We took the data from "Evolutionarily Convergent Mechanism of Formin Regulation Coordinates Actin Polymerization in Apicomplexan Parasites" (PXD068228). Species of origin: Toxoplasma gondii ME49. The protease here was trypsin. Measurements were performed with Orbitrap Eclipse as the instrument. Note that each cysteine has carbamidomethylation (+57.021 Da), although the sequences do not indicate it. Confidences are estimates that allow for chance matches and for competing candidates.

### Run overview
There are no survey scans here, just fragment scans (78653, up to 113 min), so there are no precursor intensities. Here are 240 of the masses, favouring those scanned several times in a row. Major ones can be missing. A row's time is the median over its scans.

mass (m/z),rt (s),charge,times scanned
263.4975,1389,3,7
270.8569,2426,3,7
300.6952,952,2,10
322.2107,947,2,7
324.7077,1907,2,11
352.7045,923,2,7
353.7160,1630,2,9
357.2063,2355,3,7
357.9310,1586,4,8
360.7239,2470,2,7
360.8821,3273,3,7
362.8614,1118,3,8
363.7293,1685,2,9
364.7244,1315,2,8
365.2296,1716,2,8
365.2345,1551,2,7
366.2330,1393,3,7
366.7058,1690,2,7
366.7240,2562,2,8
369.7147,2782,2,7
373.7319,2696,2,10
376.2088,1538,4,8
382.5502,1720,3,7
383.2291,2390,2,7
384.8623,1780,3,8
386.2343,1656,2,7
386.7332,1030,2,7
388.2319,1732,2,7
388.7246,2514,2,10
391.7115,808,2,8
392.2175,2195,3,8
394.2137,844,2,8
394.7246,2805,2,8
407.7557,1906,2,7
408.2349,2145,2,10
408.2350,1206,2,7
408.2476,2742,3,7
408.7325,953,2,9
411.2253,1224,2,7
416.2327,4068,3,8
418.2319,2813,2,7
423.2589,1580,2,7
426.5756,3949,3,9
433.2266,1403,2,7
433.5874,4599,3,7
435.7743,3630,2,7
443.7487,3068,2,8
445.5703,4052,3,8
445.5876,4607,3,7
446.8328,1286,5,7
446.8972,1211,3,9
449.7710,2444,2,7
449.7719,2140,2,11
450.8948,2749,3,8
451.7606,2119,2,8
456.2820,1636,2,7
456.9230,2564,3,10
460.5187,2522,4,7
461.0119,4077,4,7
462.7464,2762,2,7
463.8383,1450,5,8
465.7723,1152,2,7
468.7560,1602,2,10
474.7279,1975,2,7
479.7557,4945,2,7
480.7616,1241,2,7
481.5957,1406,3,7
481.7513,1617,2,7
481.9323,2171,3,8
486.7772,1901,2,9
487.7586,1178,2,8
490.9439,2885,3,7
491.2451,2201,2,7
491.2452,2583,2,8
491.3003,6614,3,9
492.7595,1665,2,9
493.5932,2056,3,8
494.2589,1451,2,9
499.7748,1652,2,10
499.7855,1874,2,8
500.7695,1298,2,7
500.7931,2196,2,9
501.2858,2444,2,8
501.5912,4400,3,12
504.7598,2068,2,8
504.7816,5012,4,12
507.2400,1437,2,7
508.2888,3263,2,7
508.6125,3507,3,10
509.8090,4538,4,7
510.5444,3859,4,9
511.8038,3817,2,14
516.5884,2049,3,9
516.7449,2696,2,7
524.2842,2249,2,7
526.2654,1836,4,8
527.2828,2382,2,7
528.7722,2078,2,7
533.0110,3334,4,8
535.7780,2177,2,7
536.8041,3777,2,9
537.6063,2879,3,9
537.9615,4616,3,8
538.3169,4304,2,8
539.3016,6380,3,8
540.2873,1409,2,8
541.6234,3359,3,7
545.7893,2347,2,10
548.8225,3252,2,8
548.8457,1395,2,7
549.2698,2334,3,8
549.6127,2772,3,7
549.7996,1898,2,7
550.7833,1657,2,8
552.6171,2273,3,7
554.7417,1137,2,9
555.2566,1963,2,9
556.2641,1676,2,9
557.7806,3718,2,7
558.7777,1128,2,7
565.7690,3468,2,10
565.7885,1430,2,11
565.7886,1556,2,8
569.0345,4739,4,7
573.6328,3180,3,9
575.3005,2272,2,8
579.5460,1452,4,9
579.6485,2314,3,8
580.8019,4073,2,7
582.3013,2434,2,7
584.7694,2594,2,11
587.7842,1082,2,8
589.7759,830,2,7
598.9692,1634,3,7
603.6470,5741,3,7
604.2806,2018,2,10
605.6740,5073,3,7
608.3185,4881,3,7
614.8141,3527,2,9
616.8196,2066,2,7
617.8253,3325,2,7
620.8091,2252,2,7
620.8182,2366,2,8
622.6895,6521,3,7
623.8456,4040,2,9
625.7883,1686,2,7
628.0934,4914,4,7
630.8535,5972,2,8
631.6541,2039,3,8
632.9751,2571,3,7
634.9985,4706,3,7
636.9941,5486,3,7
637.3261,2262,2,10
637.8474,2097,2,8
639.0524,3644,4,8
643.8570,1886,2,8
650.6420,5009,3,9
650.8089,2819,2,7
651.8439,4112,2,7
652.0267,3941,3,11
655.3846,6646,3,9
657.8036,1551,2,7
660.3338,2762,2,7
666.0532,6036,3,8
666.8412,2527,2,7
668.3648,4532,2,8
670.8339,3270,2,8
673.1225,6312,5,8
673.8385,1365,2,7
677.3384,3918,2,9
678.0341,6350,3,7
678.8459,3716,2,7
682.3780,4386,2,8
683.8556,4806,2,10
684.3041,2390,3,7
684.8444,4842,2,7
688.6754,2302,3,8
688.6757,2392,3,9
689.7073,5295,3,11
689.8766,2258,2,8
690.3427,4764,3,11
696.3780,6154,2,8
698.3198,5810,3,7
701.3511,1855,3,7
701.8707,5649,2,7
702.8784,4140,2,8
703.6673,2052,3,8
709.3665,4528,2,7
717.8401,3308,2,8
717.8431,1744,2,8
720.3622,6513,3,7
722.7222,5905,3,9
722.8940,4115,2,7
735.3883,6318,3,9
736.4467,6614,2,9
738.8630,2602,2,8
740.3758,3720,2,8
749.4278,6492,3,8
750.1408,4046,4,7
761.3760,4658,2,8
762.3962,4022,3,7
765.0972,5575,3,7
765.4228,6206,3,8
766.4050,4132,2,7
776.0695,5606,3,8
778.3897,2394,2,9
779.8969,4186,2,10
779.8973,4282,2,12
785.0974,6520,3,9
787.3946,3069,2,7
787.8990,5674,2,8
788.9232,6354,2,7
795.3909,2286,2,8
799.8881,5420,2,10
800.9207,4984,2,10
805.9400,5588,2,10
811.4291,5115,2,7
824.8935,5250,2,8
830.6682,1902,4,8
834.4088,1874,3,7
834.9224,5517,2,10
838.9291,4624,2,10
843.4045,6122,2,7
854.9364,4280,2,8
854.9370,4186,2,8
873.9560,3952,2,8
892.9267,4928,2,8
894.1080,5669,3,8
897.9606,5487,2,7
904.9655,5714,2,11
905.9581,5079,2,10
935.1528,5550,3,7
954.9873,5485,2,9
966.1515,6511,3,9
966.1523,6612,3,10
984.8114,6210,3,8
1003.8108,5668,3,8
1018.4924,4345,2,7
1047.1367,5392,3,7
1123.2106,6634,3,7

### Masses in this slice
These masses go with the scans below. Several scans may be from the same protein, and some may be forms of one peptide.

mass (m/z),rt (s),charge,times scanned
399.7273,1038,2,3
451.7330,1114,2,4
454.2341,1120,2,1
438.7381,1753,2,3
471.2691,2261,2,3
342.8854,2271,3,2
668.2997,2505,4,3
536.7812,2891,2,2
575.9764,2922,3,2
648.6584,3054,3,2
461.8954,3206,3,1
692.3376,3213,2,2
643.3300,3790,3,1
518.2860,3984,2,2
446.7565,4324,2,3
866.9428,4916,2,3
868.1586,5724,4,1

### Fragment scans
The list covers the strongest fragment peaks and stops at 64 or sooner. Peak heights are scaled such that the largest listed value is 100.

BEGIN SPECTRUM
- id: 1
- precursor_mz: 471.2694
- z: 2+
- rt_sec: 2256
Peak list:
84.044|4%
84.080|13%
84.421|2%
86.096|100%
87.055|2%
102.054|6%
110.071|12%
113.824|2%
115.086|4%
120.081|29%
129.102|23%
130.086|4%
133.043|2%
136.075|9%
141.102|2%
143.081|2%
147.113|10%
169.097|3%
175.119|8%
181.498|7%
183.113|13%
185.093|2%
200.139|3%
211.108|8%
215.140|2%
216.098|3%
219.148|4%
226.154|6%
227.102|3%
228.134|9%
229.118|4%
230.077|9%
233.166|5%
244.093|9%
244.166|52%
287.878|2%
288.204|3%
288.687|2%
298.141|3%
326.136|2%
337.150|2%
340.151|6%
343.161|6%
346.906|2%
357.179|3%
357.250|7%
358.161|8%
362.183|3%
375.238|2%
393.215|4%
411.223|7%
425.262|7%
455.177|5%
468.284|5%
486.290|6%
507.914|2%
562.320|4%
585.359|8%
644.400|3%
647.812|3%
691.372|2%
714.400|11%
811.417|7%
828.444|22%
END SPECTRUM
Peptide matches:
  INEVEIPK, probability 99%
Marked peaks:
E-H2O immonium	84.04
K-NH3 immonium	84.08
L/I immonium	86.10
N immonium	87.06
E immonium	102.05
y1-H2O	129.10
y1-NH3	130.09
y1	147.11
a2	200.14
b2-NH3	211.11
internal NE-CO	216.10
y2-H2O	226.15
b2	228.13
internal EV	229.12
internal NE	244.09
y2	244.17
b3-NH3	340.15
internal NEV	343.16
b3	357.18
y3	357.25
internal EVE	358.16
y4-H2O	468.28
y4	486.29
y5	585.36
y6	714.40
y7-NH3	811.42
y7	828.44

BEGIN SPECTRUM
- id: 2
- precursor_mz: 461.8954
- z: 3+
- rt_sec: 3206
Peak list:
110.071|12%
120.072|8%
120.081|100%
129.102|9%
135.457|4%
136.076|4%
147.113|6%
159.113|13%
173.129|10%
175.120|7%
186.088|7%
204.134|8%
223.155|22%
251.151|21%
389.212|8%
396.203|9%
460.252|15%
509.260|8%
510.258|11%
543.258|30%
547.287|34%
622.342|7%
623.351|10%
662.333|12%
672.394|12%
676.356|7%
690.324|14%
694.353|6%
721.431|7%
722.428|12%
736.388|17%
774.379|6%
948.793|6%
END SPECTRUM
Peptide matches:
  HIYEFFSANAGK, probability 99%
Marked peaks:
H immonium	110.07
F immonium	120.08
y1-H2O	129.10
Y immonium	136.08
y1	147.11
internal AN	186.09
y2	204.13
a2	223.16
b2	251.15
y4	389.21
b3-H2O	396.20
y5	460.25
b4	543.26
y6	547.29
a5	662.33
b5	690.32
y7	694.35

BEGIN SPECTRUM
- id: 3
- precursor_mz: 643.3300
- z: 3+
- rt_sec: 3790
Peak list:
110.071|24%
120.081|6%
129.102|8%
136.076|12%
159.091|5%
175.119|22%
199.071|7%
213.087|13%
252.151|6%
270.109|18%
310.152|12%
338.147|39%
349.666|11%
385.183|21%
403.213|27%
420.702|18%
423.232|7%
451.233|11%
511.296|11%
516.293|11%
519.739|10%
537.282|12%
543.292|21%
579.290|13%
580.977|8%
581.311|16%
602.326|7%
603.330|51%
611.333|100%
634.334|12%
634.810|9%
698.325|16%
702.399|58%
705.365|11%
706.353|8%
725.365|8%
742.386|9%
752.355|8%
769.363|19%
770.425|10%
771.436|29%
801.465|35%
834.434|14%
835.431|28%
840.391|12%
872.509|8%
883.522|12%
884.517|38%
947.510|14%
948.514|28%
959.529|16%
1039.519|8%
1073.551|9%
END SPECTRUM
Peptide matches:
  QQQQGGAAAESAVVSIPMR, probability 99%
Marked peaks:
y1	175.12
b3	385.18
y3	403.21
y4	516.29
y5	603.33
b7	698.33
y6	702.40
b8	769.36
y7	801.47
b9	840.39
y8	872.51
y9	959.53

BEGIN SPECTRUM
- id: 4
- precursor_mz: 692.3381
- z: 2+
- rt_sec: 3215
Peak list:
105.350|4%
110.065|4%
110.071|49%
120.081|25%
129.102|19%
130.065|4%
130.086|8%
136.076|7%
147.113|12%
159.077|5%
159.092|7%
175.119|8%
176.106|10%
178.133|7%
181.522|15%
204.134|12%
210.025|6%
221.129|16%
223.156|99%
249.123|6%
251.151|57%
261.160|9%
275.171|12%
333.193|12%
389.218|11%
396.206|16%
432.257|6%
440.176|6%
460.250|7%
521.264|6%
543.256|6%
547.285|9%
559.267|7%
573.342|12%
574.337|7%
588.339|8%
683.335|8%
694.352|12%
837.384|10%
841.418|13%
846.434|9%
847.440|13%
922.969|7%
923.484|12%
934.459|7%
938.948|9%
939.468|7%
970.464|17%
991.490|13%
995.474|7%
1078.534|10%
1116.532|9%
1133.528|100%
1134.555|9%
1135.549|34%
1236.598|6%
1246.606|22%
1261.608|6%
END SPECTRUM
Same neutral mass as scan 2, in a different charge state and at about the same time. Shared peaks include that scan's b2, b4, y1, y2, y4, y5, y6 and y7.
Peptide matches:
  HIYEFFSANAGK, probability 99%
Marked peaks:
H immonium	110.07
F immonium	120.08
y1-H2O	129.10
y1-NH3	130.09
Y immonium	136.08
y1	147.11
internal SA	159.08
y2	204.13
a2	223.16
b2	251.15
y3	275.17
y4	389.22
b3-H2O	396.21
y5	460.25
b4	543.26
y6	547.29
p-H2O^2	683.34
y7	694.35
b6	837.38
y8	841.42
y9	970.46
b8	995.47
y10	1133.53
y11	1246.61

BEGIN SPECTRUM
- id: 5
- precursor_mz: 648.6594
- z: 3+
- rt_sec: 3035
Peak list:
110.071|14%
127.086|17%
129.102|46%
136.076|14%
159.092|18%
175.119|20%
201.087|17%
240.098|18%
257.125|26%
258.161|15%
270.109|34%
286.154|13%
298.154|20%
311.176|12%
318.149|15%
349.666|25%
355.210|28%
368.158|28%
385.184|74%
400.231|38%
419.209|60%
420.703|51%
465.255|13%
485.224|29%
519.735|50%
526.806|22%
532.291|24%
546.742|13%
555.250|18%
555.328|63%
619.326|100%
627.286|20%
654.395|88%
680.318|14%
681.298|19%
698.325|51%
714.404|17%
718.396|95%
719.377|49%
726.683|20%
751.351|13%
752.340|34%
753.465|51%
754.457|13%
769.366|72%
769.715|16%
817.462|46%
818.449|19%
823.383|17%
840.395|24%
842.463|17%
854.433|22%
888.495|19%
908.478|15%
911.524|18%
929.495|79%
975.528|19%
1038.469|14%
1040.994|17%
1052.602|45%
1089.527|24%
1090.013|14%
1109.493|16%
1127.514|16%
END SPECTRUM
Compared with scan 3, this peptide measures about 15.99 Da heavier. Recurring here: that scan's b3, b7, b8, b9 and y1. Moved by the same mass: that scan's y3 to 419.21, y4 to 532.29, y5 to 619.33, y6 to 718.40, y7 to 817.46.
Peptide matches:
  QQQQGGAAAESAVVSIPM[Oxidation]R, probability 99%
Marked peaks:
y1	175.12
internal AE	201.09
b2-NH3	240.10
b2	257.13
y3-CH4SO	355.21
b3-NH3	368.16
b3	385.18
y7-H2O^2	400.23
y3	419.21
y4	532.29
y5-CH4SO	555.33
y5	619.33
b6	627.29
y6-CH4SO	654.40
b7-H2O	680.32
b7-NH3	681.30
b7	698.33
y6	718.40
b8-H2O	751.35
b8-NH3	752.34
y7-CH4SO	753.47
b8	769.37
y7	817.46
b9-NH3	823.38
b9	840.40
y8	888.50
y9	975.53
b11-H2O	1038.47
b12-H2O	1109.49
b12	1127.51

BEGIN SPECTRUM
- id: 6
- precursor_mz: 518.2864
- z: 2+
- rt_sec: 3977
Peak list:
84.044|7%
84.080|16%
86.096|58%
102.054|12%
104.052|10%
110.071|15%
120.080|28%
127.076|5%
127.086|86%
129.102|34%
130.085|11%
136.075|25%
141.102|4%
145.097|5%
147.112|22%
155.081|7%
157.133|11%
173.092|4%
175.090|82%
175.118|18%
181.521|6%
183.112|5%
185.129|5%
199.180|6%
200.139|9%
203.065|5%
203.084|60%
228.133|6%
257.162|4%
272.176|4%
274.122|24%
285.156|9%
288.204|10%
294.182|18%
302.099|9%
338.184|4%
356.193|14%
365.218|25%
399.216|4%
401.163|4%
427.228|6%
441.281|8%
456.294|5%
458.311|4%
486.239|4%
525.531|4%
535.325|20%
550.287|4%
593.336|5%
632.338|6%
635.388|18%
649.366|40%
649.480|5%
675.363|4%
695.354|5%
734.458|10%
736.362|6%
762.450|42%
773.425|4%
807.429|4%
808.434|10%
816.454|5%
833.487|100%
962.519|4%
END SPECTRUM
Peptide matches:
  AMALNGIAFK, probability 99%
Marked peaks:
K-NH3 immonium	84.08
L/I immonium	86.10
M immonium	104.05
F immonium	120.08
y1-H2O	129.10
y1-NH3	130.09
y1	147.11
internal AL-CO	157.13
a2	175.09
internal AL	185.13
internal LN-CO	200.14
b2	203.08
internal LN	228.13
b3	274.12
internal LNG	285.16
y2	294.18
internal ALNG	356.19
y3	365.22
y5	535.33
y6-NH3	632.34
y6	649.37
y7	762.45
y8-NH3	816.45
y8	833.49

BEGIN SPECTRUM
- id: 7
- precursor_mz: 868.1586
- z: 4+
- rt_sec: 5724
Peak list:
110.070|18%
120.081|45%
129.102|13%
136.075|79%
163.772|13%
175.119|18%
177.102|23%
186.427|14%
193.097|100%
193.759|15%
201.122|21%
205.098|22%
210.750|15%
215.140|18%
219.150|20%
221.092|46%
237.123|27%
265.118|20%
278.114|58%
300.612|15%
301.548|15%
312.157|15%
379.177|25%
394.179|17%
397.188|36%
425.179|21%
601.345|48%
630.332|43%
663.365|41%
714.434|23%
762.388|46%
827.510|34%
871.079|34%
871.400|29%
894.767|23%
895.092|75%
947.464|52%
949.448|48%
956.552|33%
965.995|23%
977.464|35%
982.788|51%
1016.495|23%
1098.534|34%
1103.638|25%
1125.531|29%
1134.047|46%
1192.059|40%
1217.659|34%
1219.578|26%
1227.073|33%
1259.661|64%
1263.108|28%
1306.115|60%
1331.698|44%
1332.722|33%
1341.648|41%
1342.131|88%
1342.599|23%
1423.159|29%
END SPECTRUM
Peptide matches:
  GYGFVTYASAADAHEAMQHMNNFELLGQQLR, probability 99%
Marked peaks:
H immonium	110.07
F immonium	120.08
Y immonium	136.08
y1	175.12
internal GF-CO	177.10
a2	193.10
internal VT	201.12
internal GF	205.10
b2	221.09
internal TY-CO	237.12
internal TY	265.12
b3	278.11
a4	397.19
b4	425.18
y5	601.35
y6	714.43
y7	827.51
y23^3	871.08
y24^3	894.77
y8	956.55
y26^3	982.79
y18^2	1098.53
y9	1103.64
y19-NH3^2	1125.53
y19^2	1134.05
y10	1217.66
y21^2	1227.07
y23^2	1306.12
y11	1331.70
y24^2	1341.65
y25^2	1423.16

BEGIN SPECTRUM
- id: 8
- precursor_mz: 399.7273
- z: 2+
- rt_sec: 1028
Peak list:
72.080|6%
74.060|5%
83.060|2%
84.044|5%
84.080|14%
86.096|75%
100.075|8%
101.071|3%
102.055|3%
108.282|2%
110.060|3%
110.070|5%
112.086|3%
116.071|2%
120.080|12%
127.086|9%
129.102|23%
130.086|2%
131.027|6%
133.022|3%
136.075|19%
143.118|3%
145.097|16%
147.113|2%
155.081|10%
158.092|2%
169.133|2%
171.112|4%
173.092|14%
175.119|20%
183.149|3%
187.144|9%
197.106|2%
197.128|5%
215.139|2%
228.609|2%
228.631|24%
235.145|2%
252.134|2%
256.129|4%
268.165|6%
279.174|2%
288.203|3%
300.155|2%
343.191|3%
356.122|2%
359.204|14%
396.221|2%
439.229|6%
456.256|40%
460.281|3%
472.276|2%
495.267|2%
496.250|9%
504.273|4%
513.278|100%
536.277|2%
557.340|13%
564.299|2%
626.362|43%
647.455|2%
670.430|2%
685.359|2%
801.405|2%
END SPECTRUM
Peptide matches:
  ATIGPPSR, probability 99%
Marked peaks:
T immonium	74.06
L/I immonium	86.10
R-NH3 immonium	112.09
internal IG-CO	143.12
a2	145.10
b2-H2O	155.08
y1-NH3	158.09
internal IG	171.11
b2	173.09
y1	175.12
internal TI-CO	187.14
internal TI-H2O	197.13
internal TI	215.14
y4^2	228.63
internal GPP	252.13
b3-H2O	268.17
y3	359.20
y4-NH3	439.23
y4	456.26
y5-H2O	495.27
y5-NH3	496.25
y5	513.28
y6	626.36

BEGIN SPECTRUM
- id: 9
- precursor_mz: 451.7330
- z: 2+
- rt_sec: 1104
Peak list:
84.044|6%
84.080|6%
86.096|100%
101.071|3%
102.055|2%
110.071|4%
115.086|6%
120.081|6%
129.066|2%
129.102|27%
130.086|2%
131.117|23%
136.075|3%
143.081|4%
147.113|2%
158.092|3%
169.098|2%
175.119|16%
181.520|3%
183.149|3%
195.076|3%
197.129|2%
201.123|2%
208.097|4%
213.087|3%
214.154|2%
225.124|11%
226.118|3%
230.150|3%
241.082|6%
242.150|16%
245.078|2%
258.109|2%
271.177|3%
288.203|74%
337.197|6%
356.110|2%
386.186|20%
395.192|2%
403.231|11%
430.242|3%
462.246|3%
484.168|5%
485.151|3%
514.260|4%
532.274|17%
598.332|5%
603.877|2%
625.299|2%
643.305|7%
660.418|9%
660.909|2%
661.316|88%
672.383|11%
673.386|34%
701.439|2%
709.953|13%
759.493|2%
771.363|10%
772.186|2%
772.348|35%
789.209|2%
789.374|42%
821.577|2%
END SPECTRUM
Peptide matches:
  IQEEDLR, probability 99%
Marked peaks:
E-H2O immonium	84.04
L/I immonium	86.10
Q immonium	101.07
E immonium	102.06
y1-NH3	158.09
y1	175.12
a2	214.15
b2-NH3	225.12
b2	242.15
internal ED	245.08
internal QE	258.11
y2-NH3	271.18
y2	288.20
y6-H2O^2	386.19
y6^2	395.19
y3	403.23
y4-H2O	514.26
y4	532.27
y5-H2O	643.31
y5	661.32
y6-H2O	771.36
y6-NH3	772.35
y6	789.37

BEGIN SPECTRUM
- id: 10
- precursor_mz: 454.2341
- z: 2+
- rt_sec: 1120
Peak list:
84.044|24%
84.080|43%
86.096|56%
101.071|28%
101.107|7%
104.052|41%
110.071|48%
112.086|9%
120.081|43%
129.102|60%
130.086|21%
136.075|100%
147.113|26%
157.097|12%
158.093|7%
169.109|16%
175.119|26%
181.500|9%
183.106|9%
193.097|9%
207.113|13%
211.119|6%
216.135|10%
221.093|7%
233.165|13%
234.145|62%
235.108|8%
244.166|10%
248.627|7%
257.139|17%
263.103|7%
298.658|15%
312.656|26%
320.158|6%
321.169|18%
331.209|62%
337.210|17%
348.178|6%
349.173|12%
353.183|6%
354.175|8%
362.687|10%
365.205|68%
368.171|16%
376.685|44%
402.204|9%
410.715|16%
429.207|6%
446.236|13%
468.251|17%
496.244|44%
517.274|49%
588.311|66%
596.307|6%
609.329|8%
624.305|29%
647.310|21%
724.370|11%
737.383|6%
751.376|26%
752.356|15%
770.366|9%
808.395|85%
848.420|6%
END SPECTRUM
Peptide matches:
  VGYAADGVR, probability 99%
Marked peaks:
R-NH3 immonium	112.09
a2	129.10
Y immonium	136.08
b2	157.10
y1-NH3	158.09
y1	175.12
b3	320.16
y3	331.21
y4-NH3	429.21
y4	446.24
y5	517.27
y6	588.31
y7	751.38
y8	808.40
Likely also present: RAHMQQLFDSK [z=3] - y1 147.11, y2 234.15, y3 349.17, b3 365.21, b4 496.24, y5 609.33, b5 624.31, y6 737.38

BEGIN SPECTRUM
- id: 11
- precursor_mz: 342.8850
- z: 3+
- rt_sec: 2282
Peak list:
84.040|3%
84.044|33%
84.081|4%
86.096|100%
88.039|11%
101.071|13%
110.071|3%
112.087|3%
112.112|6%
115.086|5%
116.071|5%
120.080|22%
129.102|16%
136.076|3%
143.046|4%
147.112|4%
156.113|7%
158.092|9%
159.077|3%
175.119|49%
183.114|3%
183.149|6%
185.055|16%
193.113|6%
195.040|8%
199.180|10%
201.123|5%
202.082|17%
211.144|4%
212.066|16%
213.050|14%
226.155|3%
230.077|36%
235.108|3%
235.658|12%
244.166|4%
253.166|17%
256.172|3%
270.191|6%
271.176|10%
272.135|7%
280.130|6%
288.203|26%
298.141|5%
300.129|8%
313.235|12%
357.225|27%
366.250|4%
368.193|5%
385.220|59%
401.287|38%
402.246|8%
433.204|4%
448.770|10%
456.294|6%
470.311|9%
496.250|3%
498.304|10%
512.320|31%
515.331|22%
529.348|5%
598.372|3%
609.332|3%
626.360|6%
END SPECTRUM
Peptide matches:
  IRDIQLIR, probability 99%
Marked peaks:
Q-NH3 immonium	84.04
L/I immonium	86.10
D immonium	88.04
Q immonium	101.07
R-NH3 immonium	112.09
y1-NH3	158.09
y1	175.12
b3^2	193.11
b2-NH3	253.17
b2	270.19
y2-NH3	271.18
internal RD	272.14
y2	288.20
a3	357.23
b3-NH3	368.19
b3	385.22
y3	401.29
y7-NH3^2	448.77
a4	470.31
b4	498.30
y4-NH3	512.32
y4	529.35
b5-NH3	609.33
b5	626.36

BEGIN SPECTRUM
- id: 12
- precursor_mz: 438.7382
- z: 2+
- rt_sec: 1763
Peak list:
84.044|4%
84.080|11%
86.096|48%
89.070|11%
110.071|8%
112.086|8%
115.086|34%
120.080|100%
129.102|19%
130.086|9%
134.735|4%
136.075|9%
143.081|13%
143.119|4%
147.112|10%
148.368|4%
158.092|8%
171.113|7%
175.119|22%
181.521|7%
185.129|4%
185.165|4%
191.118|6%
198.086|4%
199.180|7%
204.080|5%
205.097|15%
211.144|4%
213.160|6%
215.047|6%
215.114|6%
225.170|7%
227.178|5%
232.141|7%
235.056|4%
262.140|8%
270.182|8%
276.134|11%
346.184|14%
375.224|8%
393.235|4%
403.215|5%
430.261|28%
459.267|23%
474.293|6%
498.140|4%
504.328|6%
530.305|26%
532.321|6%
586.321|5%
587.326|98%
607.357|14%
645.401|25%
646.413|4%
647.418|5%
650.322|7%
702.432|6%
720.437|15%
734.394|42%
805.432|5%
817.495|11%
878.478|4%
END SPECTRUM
Peptide matches:
  AAFGALNGR, probability 99%
Marked peaks:
L/I immonium	86.10
R-NH3 immonium	112.09
a2	115.09
F immonium	120.08
b2	143.08
y1-NH3	158.09
y1	175.12
internal AL	185.13
internal FG	205.10
y2-NH3	215.11
y2	232.14
internal AFG	276.13
y3	346.18
y8^2	403.22
y4	459.27
y5	530.31
y6	587.33
y7	734.39
y8	805.43

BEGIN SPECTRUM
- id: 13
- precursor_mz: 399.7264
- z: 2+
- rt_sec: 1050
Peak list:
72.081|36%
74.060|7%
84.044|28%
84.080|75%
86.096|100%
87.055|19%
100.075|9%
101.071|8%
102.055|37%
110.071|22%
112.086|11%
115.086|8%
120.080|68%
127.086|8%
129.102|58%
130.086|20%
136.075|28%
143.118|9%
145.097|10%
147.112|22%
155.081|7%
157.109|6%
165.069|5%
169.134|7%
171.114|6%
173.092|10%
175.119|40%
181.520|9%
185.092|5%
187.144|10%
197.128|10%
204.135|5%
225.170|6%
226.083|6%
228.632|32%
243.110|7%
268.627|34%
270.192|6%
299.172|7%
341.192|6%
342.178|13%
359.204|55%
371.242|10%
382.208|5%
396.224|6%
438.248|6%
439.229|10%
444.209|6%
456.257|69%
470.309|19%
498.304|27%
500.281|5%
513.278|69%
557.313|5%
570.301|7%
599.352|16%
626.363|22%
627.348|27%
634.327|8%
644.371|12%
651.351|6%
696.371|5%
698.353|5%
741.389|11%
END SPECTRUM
The same precursor as scan 8 and at about the same time. The peaks in common include scan 8's b2, y1, y3, y4, y4^2, y5 and y6.
Peptide matches:
  ATIGPPSR, probability 99%
Marked peaks:
T immonium	74.06
L/I immonium	86.10
R-NH3 immonium	112.09
a2	145.10
b2-H2O	155.08
y1-H2O	157.11
b2	173.09
y1	175.12
y4^2	228.63
y3-H2O	341.19
y3-NH3	342.18
y3	359.20
y4-H2O	438.25
y4-NH3	439.23
y4	456.26
y5	513.28
y6	626.36

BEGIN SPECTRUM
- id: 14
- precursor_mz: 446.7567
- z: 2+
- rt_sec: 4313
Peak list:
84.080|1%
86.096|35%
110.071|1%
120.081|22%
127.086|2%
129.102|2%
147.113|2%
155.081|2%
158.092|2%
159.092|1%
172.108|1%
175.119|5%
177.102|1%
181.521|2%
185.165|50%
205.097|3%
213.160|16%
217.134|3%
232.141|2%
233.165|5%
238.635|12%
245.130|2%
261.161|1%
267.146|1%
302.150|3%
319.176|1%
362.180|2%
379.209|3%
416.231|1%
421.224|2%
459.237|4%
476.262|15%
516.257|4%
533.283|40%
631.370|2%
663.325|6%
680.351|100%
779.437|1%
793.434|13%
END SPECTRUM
Peptide matches:
  VLFGPFGR, probability 99%
Marked peaks:
L/I immonium	86.10
F immonium	120.08
internal GP-CO	127.09
internal GP	155.08
y1-NH3	158.09
y1	175.12
internal FG-CO	177.10
a2	185.17
internal FG	205.10
b2	213.16
internal PF-CO	217.13
y2	232.14
internal LF-CO	233.17
y4^2	238.64
internal PF	245.13
internal LF	261.16
y5^2	267.15
internal FGP	302.15
y3-NH3	362.18
y3	379.21
y4-NH3	459.24
y4	476.26
y5-NH3	516.26
y5	533.28
y6-NH3	663.33
y6	680.35
y7	793.43

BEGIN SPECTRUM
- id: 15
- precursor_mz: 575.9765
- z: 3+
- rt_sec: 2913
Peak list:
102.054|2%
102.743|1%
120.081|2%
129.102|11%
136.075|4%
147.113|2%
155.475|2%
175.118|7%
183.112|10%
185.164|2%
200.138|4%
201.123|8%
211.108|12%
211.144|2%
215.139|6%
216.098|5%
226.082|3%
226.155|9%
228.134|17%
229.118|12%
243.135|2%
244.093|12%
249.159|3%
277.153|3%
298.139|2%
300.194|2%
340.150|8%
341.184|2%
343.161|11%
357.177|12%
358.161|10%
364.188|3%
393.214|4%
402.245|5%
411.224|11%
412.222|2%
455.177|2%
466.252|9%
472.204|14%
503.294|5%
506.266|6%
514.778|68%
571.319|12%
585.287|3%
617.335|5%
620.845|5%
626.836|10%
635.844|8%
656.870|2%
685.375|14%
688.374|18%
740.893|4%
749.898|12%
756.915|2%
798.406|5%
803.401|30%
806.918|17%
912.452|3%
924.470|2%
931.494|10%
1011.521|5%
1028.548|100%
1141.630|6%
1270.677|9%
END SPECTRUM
Relative to scan 1, this peptide measures about 784.38 Da heavier. Recurring here: scan 1's b2 and b3. Moved by the same mass: scan 1's y1 to 931.49 (y9 here), y2 to 1028.55 (y10 here), y3 to 1141.63 (y11 here), y4 to 1270.68 (y12 here).
Peptide matches:
  INEVEIPKDANTGGLR, probability 99%
Marked peaks:
E immonium	102.05
y1	175.12
a2	200.14
internal EV-CO	201.12
b2-NH3	211.11
internal IP	211.14
internal EI-CO	215.14
internal NT	216.10
internal NE-H2O	226.08
internal PK	226.16
b2	228.13
internal EV	229.12
internal EI	243.14
internal NE	244.09
b3-NH3	340.15
internal PKD	341.18
internal NEV	343.16
b3	357.18
internal EVE	358.16
y4	402.25
internal PKDA	412.22
y9^2	466.25
internal NEVE	472.20
y5	503.29
y10-NH3^2	506.27
y10^2	514.78
y11^2	571.32
b5	585.29
y6	617.34
y12-H2O^2	626.84
y12^2	635.84
y13^2	685.38
y7	688.37
y14-H2O^2	740.89
y14^2	749.90
y15-NH3^2	798.41
y8	803.40
y15^2	806.92
y9	931.49
y10-NH3	1011.52
y10	1028.55
y11	1141.63
y12	1270.68

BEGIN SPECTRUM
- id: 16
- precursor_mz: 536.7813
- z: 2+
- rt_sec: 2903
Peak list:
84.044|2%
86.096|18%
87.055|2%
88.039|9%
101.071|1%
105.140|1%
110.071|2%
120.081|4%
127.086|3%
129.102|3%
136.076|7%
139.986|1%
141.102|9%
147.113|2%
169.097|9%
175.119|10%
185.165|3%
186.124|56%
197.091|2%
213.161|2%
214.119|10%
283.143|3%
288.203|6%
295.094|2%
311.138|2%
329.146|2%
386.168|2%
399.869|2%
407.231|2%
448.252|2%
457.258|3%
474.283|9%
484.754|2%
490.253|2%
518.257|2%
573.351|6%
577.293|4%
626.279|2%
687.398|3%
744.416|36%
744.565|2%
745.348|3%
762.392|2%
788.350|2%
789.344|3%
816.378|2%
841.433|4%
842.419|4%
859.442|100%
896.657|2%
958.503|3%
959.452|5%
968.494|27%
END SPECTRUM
Peptide matches:
  NVDGNVWIR, probability 99%
Marked peaks:
L/I immonium	86.10
a1	87.06
D immonium	88.04
y1	175.12
a2	186.12
b2-NH3	197.09
b2	214.12
y2	288.20
b3-H2O	311.14
b3	329.15
b4	386.17
y3-NH3	457.26
y3	474.28
y4	573.35
y5	687.40
y6	744.42
y7-H2O	841.43
y7-NH3	842.42
y7	859.44
y8	958.50

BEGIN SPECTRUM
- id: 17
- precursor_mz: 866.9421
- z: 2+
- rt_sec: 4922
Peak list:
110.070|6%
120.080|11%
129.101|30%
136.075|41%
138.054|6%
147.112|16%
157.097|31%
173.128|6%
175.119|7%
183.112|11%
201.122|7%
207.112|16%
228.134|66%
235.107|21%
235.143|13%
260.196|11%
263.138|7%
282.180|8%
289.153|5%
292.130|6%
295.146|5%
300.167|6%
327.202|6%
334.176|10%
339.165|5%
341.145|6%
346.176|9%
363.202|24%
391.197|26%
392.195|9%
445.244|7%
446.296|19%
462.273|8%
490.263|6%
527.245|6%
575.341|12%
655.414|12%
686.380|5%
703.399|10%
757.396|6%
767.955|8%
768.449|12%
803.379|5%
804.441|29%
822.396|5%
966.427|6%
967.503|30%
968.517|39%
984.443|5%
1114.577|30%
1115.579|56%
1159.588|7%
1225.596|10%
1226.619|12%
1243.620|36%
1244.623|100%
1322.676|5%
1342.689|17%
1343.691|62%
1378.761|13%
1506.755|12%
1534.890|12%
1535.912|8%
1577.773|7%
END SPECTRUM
Peptide matches:
  GVAYVEFYTQESVIK, probability 99%
Marked peaks:
F immonium	120.08
a2	129.10
Y immonium	136.08
y1	147.11
b2	157.10
internal AY-CO	207.11
b3	228.13
internal AY	235.11
internal YV-CO	235.14
y2	260.20
internal YV	263.14
internal VAY	334.18
a4	363.20
b4	391.20
y4	446.30
a5	462.27
b5	490.26
y5	575.34
y6-NH3	686.38
y6	703.40
y7	804.44
y8	967.50
y9	1114.58
y10-H2O	1225.60
y10	1243.62
y11	1342.69

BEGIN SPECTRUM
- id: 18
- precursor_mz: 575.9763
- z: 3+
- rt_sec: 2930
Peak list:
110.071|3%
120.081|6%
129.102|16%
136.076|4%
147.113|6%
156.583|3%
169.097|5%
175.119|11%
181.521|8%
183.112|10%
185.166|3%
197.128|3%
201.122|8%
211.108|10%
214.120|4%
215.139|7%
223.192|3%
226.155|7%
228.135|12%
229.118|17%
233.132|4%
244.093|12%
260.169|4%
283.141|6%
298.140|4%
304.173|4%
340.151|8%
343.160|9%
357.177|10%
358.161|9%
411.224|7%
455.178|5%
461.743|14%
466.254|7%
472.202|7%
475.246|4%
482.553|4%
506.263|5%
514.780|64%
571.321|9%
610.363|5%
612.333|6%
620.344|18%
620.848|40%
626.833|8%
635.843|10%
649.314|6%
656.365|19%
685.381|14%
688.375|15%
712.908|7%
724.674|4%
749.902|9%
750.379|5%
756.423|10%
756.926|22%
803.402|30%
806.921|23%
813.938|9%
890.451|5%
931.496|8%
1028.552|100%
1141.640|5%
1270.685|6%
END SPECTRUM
The same precursor as scan 15 and at about the same time. Shared peaks include that scan's y10^2, y11, y11^2, y12, y12^2, y13^2, y14^2 and y15^2.
Peptide matches:
  INEVEIPKDANTGGLR, probability 99%
Marked peaks:
y1	175.12
internal EV-CO	201.12
b2-NH3	211.11
internal PK	226.16
b2	228.14
internal EV	229.12
internal NE	244.09
b3-NH3	340.15
internal NEV	343.16
b3	357.18
internal EVE	358.16
y9^2	466.25
internal NEVE	472.20
y10-NH3^2	506.26
y10^2	514.78
y11^2	571.32
y12-H2O^2	626.83
y12^2	635.84
y13^2	685.38
y7	688.38
y14^2	749.90
y8	803.40
y15^2	806.92
y9	931.50
y10	1028.55
y11	1141.64
y12	1270.69

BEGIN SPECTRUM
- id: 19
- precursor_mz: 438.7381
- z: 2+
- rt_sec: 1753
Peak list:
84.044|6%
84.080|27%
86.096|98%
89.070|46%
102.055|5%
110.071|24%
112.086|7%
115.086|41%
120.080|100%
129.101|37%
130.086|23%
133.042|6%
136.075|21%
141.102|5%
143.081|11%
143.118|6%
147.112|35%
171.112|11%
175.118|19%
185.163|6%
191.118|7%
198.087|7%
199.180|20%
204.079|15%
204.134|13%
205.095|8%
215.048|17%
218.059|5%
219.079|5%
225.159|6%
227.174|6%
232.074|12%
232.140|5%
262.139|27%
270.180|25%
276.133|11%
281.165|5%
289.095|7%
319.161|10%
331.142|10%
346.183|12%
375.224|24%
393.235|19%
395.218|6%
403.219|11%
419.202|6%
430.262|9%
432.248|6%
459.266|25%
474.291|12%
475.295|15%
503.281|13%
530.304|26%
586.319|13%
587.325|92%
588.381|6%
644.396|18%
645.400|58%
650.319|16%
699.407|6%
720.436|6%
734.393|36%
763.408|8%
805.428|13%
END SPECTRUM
Same precursor as scan 12 and at about the same time. The peaks in common include that scan's y2, y3, y4, y5, y6, y7, y8 and y8^2.
Peptide matches:
  AAFGALNGR, probability 99%
Marked peaks:
L/I immonium	86.10
R-NH3 immonium	112.09
a2	115.09
F immonium	120.08
b2	143.08
y1	175.12
internal FG	205.10
y2	232.14
internal AFG	276.13
y3	346.18
y8^2	403.22
y4	459.27
y5	530.30
y6	587.33
y7	734.39
y8	805.43
Likely also present: ACGLVLDK [z=2] - y1 147.11, b2 232.07, y2 262.14, b3 289.10, y3 375.22, y4 474.29, y6 644.40

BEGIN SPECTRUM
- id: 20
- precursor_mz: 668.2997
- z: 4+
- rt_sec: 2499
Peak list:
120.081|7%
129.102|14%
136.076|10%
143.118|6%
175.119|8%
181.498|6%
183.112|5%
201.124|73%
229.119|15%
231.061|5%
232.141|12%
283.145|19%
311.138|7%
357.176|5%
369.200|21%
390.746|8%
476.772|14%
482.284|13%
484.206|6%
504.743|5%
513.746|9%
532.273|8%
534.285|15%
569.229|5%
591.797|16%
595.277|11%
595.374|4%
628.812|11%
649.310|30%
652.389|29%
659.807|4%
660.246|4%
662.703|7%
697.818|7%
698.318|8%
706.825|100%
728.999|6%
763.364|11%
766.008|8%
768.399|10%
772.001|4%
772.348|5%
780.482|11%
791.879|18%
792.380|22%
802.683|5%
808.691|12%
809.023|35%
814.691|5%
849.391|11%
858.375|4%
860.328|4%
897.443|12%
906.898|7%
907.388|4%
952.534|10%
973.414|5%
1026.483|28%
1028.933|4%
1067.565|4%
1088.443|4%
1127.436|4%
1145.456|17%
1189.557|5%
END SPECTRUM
Peptide matches:
  DLQEKDEDDGLDDDDGDKGLIHGR, probability 99%
Marked peaks:
y1	175.12
a2	201.12
b2	229.12
internal DD	231.06
y2	232.14
b3	357.18
y3	369.20
y7^2	390.75
y9^2	476.77
y4	482.28
y10^2	534.29
y11^2	591.80
y5	595.37
y12^2	649.31
y6	652.39
y13-H2O^2	697.82
y13-NH3^2	698.32
y13^2	706.83
y20^3	729.00
y14^2	763.36
y21^3	772.00
y7	780.48
y15^2	791.88
y15^2 M+1	792.38
y22^3	814.69
y16^2	849.39
b7	858.38
y17^2	906.90
y9	952.53
b8	973.41
y19^2	1028.93
y10	1067.57
b9	1088.44
b10-H2O	1127.44
b10	1145.46

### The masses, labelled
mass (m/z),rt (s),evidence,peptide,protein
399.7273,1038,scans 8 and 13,ATIGPPSR,"Splicing factor, CC1 family protein (A0A125YMG0)"
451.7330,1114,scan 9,IQEEDLR,"Splicing factor, CC1 family protein (A0A125YMG0)"
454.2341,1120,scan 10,VGYAADGVR,"Splicing factor, CC1 family protein (A0A125YMG0)"
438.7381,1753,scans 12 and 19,AAFGALNGR,"Splicing factor, CC1 family protein (A0A125YMG0)"
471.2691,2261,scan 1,INEVEIPK,"Splicing factor, CC1 family protein (A0A125YMG0)"
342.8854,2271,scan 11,IRDIQLIR,"Splicing factor, CC1 family protein (A0A125YMG0)"
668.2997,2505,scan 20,DLQEKDEDDGLDDDDGDKGLIHGR,"Splicing factor, CC1 family protein (A0A125YMG0)"
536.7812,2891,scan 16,NVDGNVWIR,"Splicing factor, CC1 family protein (A0A125YMG0)"
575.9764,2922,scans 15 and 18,INEVEIPKDANTGGLR,"Splicing factor, CC1 family protein (A0A125YMG0)"
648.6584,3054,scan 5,QQQQGGAAAESAVVSIPM[Oxidation]R,"Splicing factor, CC1 family protein (A0A125YMG0)"
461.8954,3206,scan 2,HIYEFFSANAGK,"Splicing factor, CC1 family protein (A0A125YMG0)"
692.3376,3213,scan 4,HIYEFFSANAGK,"Splicing factor, CC1 family protein (A0A125YMG0)"
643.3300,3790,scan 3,QQQQGGAAAESAVVSIPMR,"Splicing factor, CC1 family protein (A0A125YMG0)"
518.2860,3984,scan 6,AMALNGIAFK,"Splicing factor, CC1 family protein (A0A125YMG0)"
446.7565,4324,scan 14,VLFGPFGR,"Splicing factor, CC1 family protein (A0A125YMG0)"
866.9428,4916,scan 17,GVAYVEFYTQESVIK,"Splicing factor, CC1 family protein (A0A125YMG0)"
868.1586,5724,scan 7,GYGFVTYASAADAHEAMQHMNNFELLGQQLR,"Splicing factor, CC1 family protein (A0A125YMG0)"

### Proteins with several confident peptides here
- Scans 1, 2, 3, 4, 5, 6, 7, 8, 9, 10, 11, 12, 13, 14, 15, 16, 17, 18, 19 and 20: 15 peptides of Splicing factor, CC1 family protein (TGME49_312530, A0A125YMG0). These scans cover residues 48-55, 233-252, 261-285, 307-325, 338-408, 470-493, 586-594 and 603-611 of its 633 residues.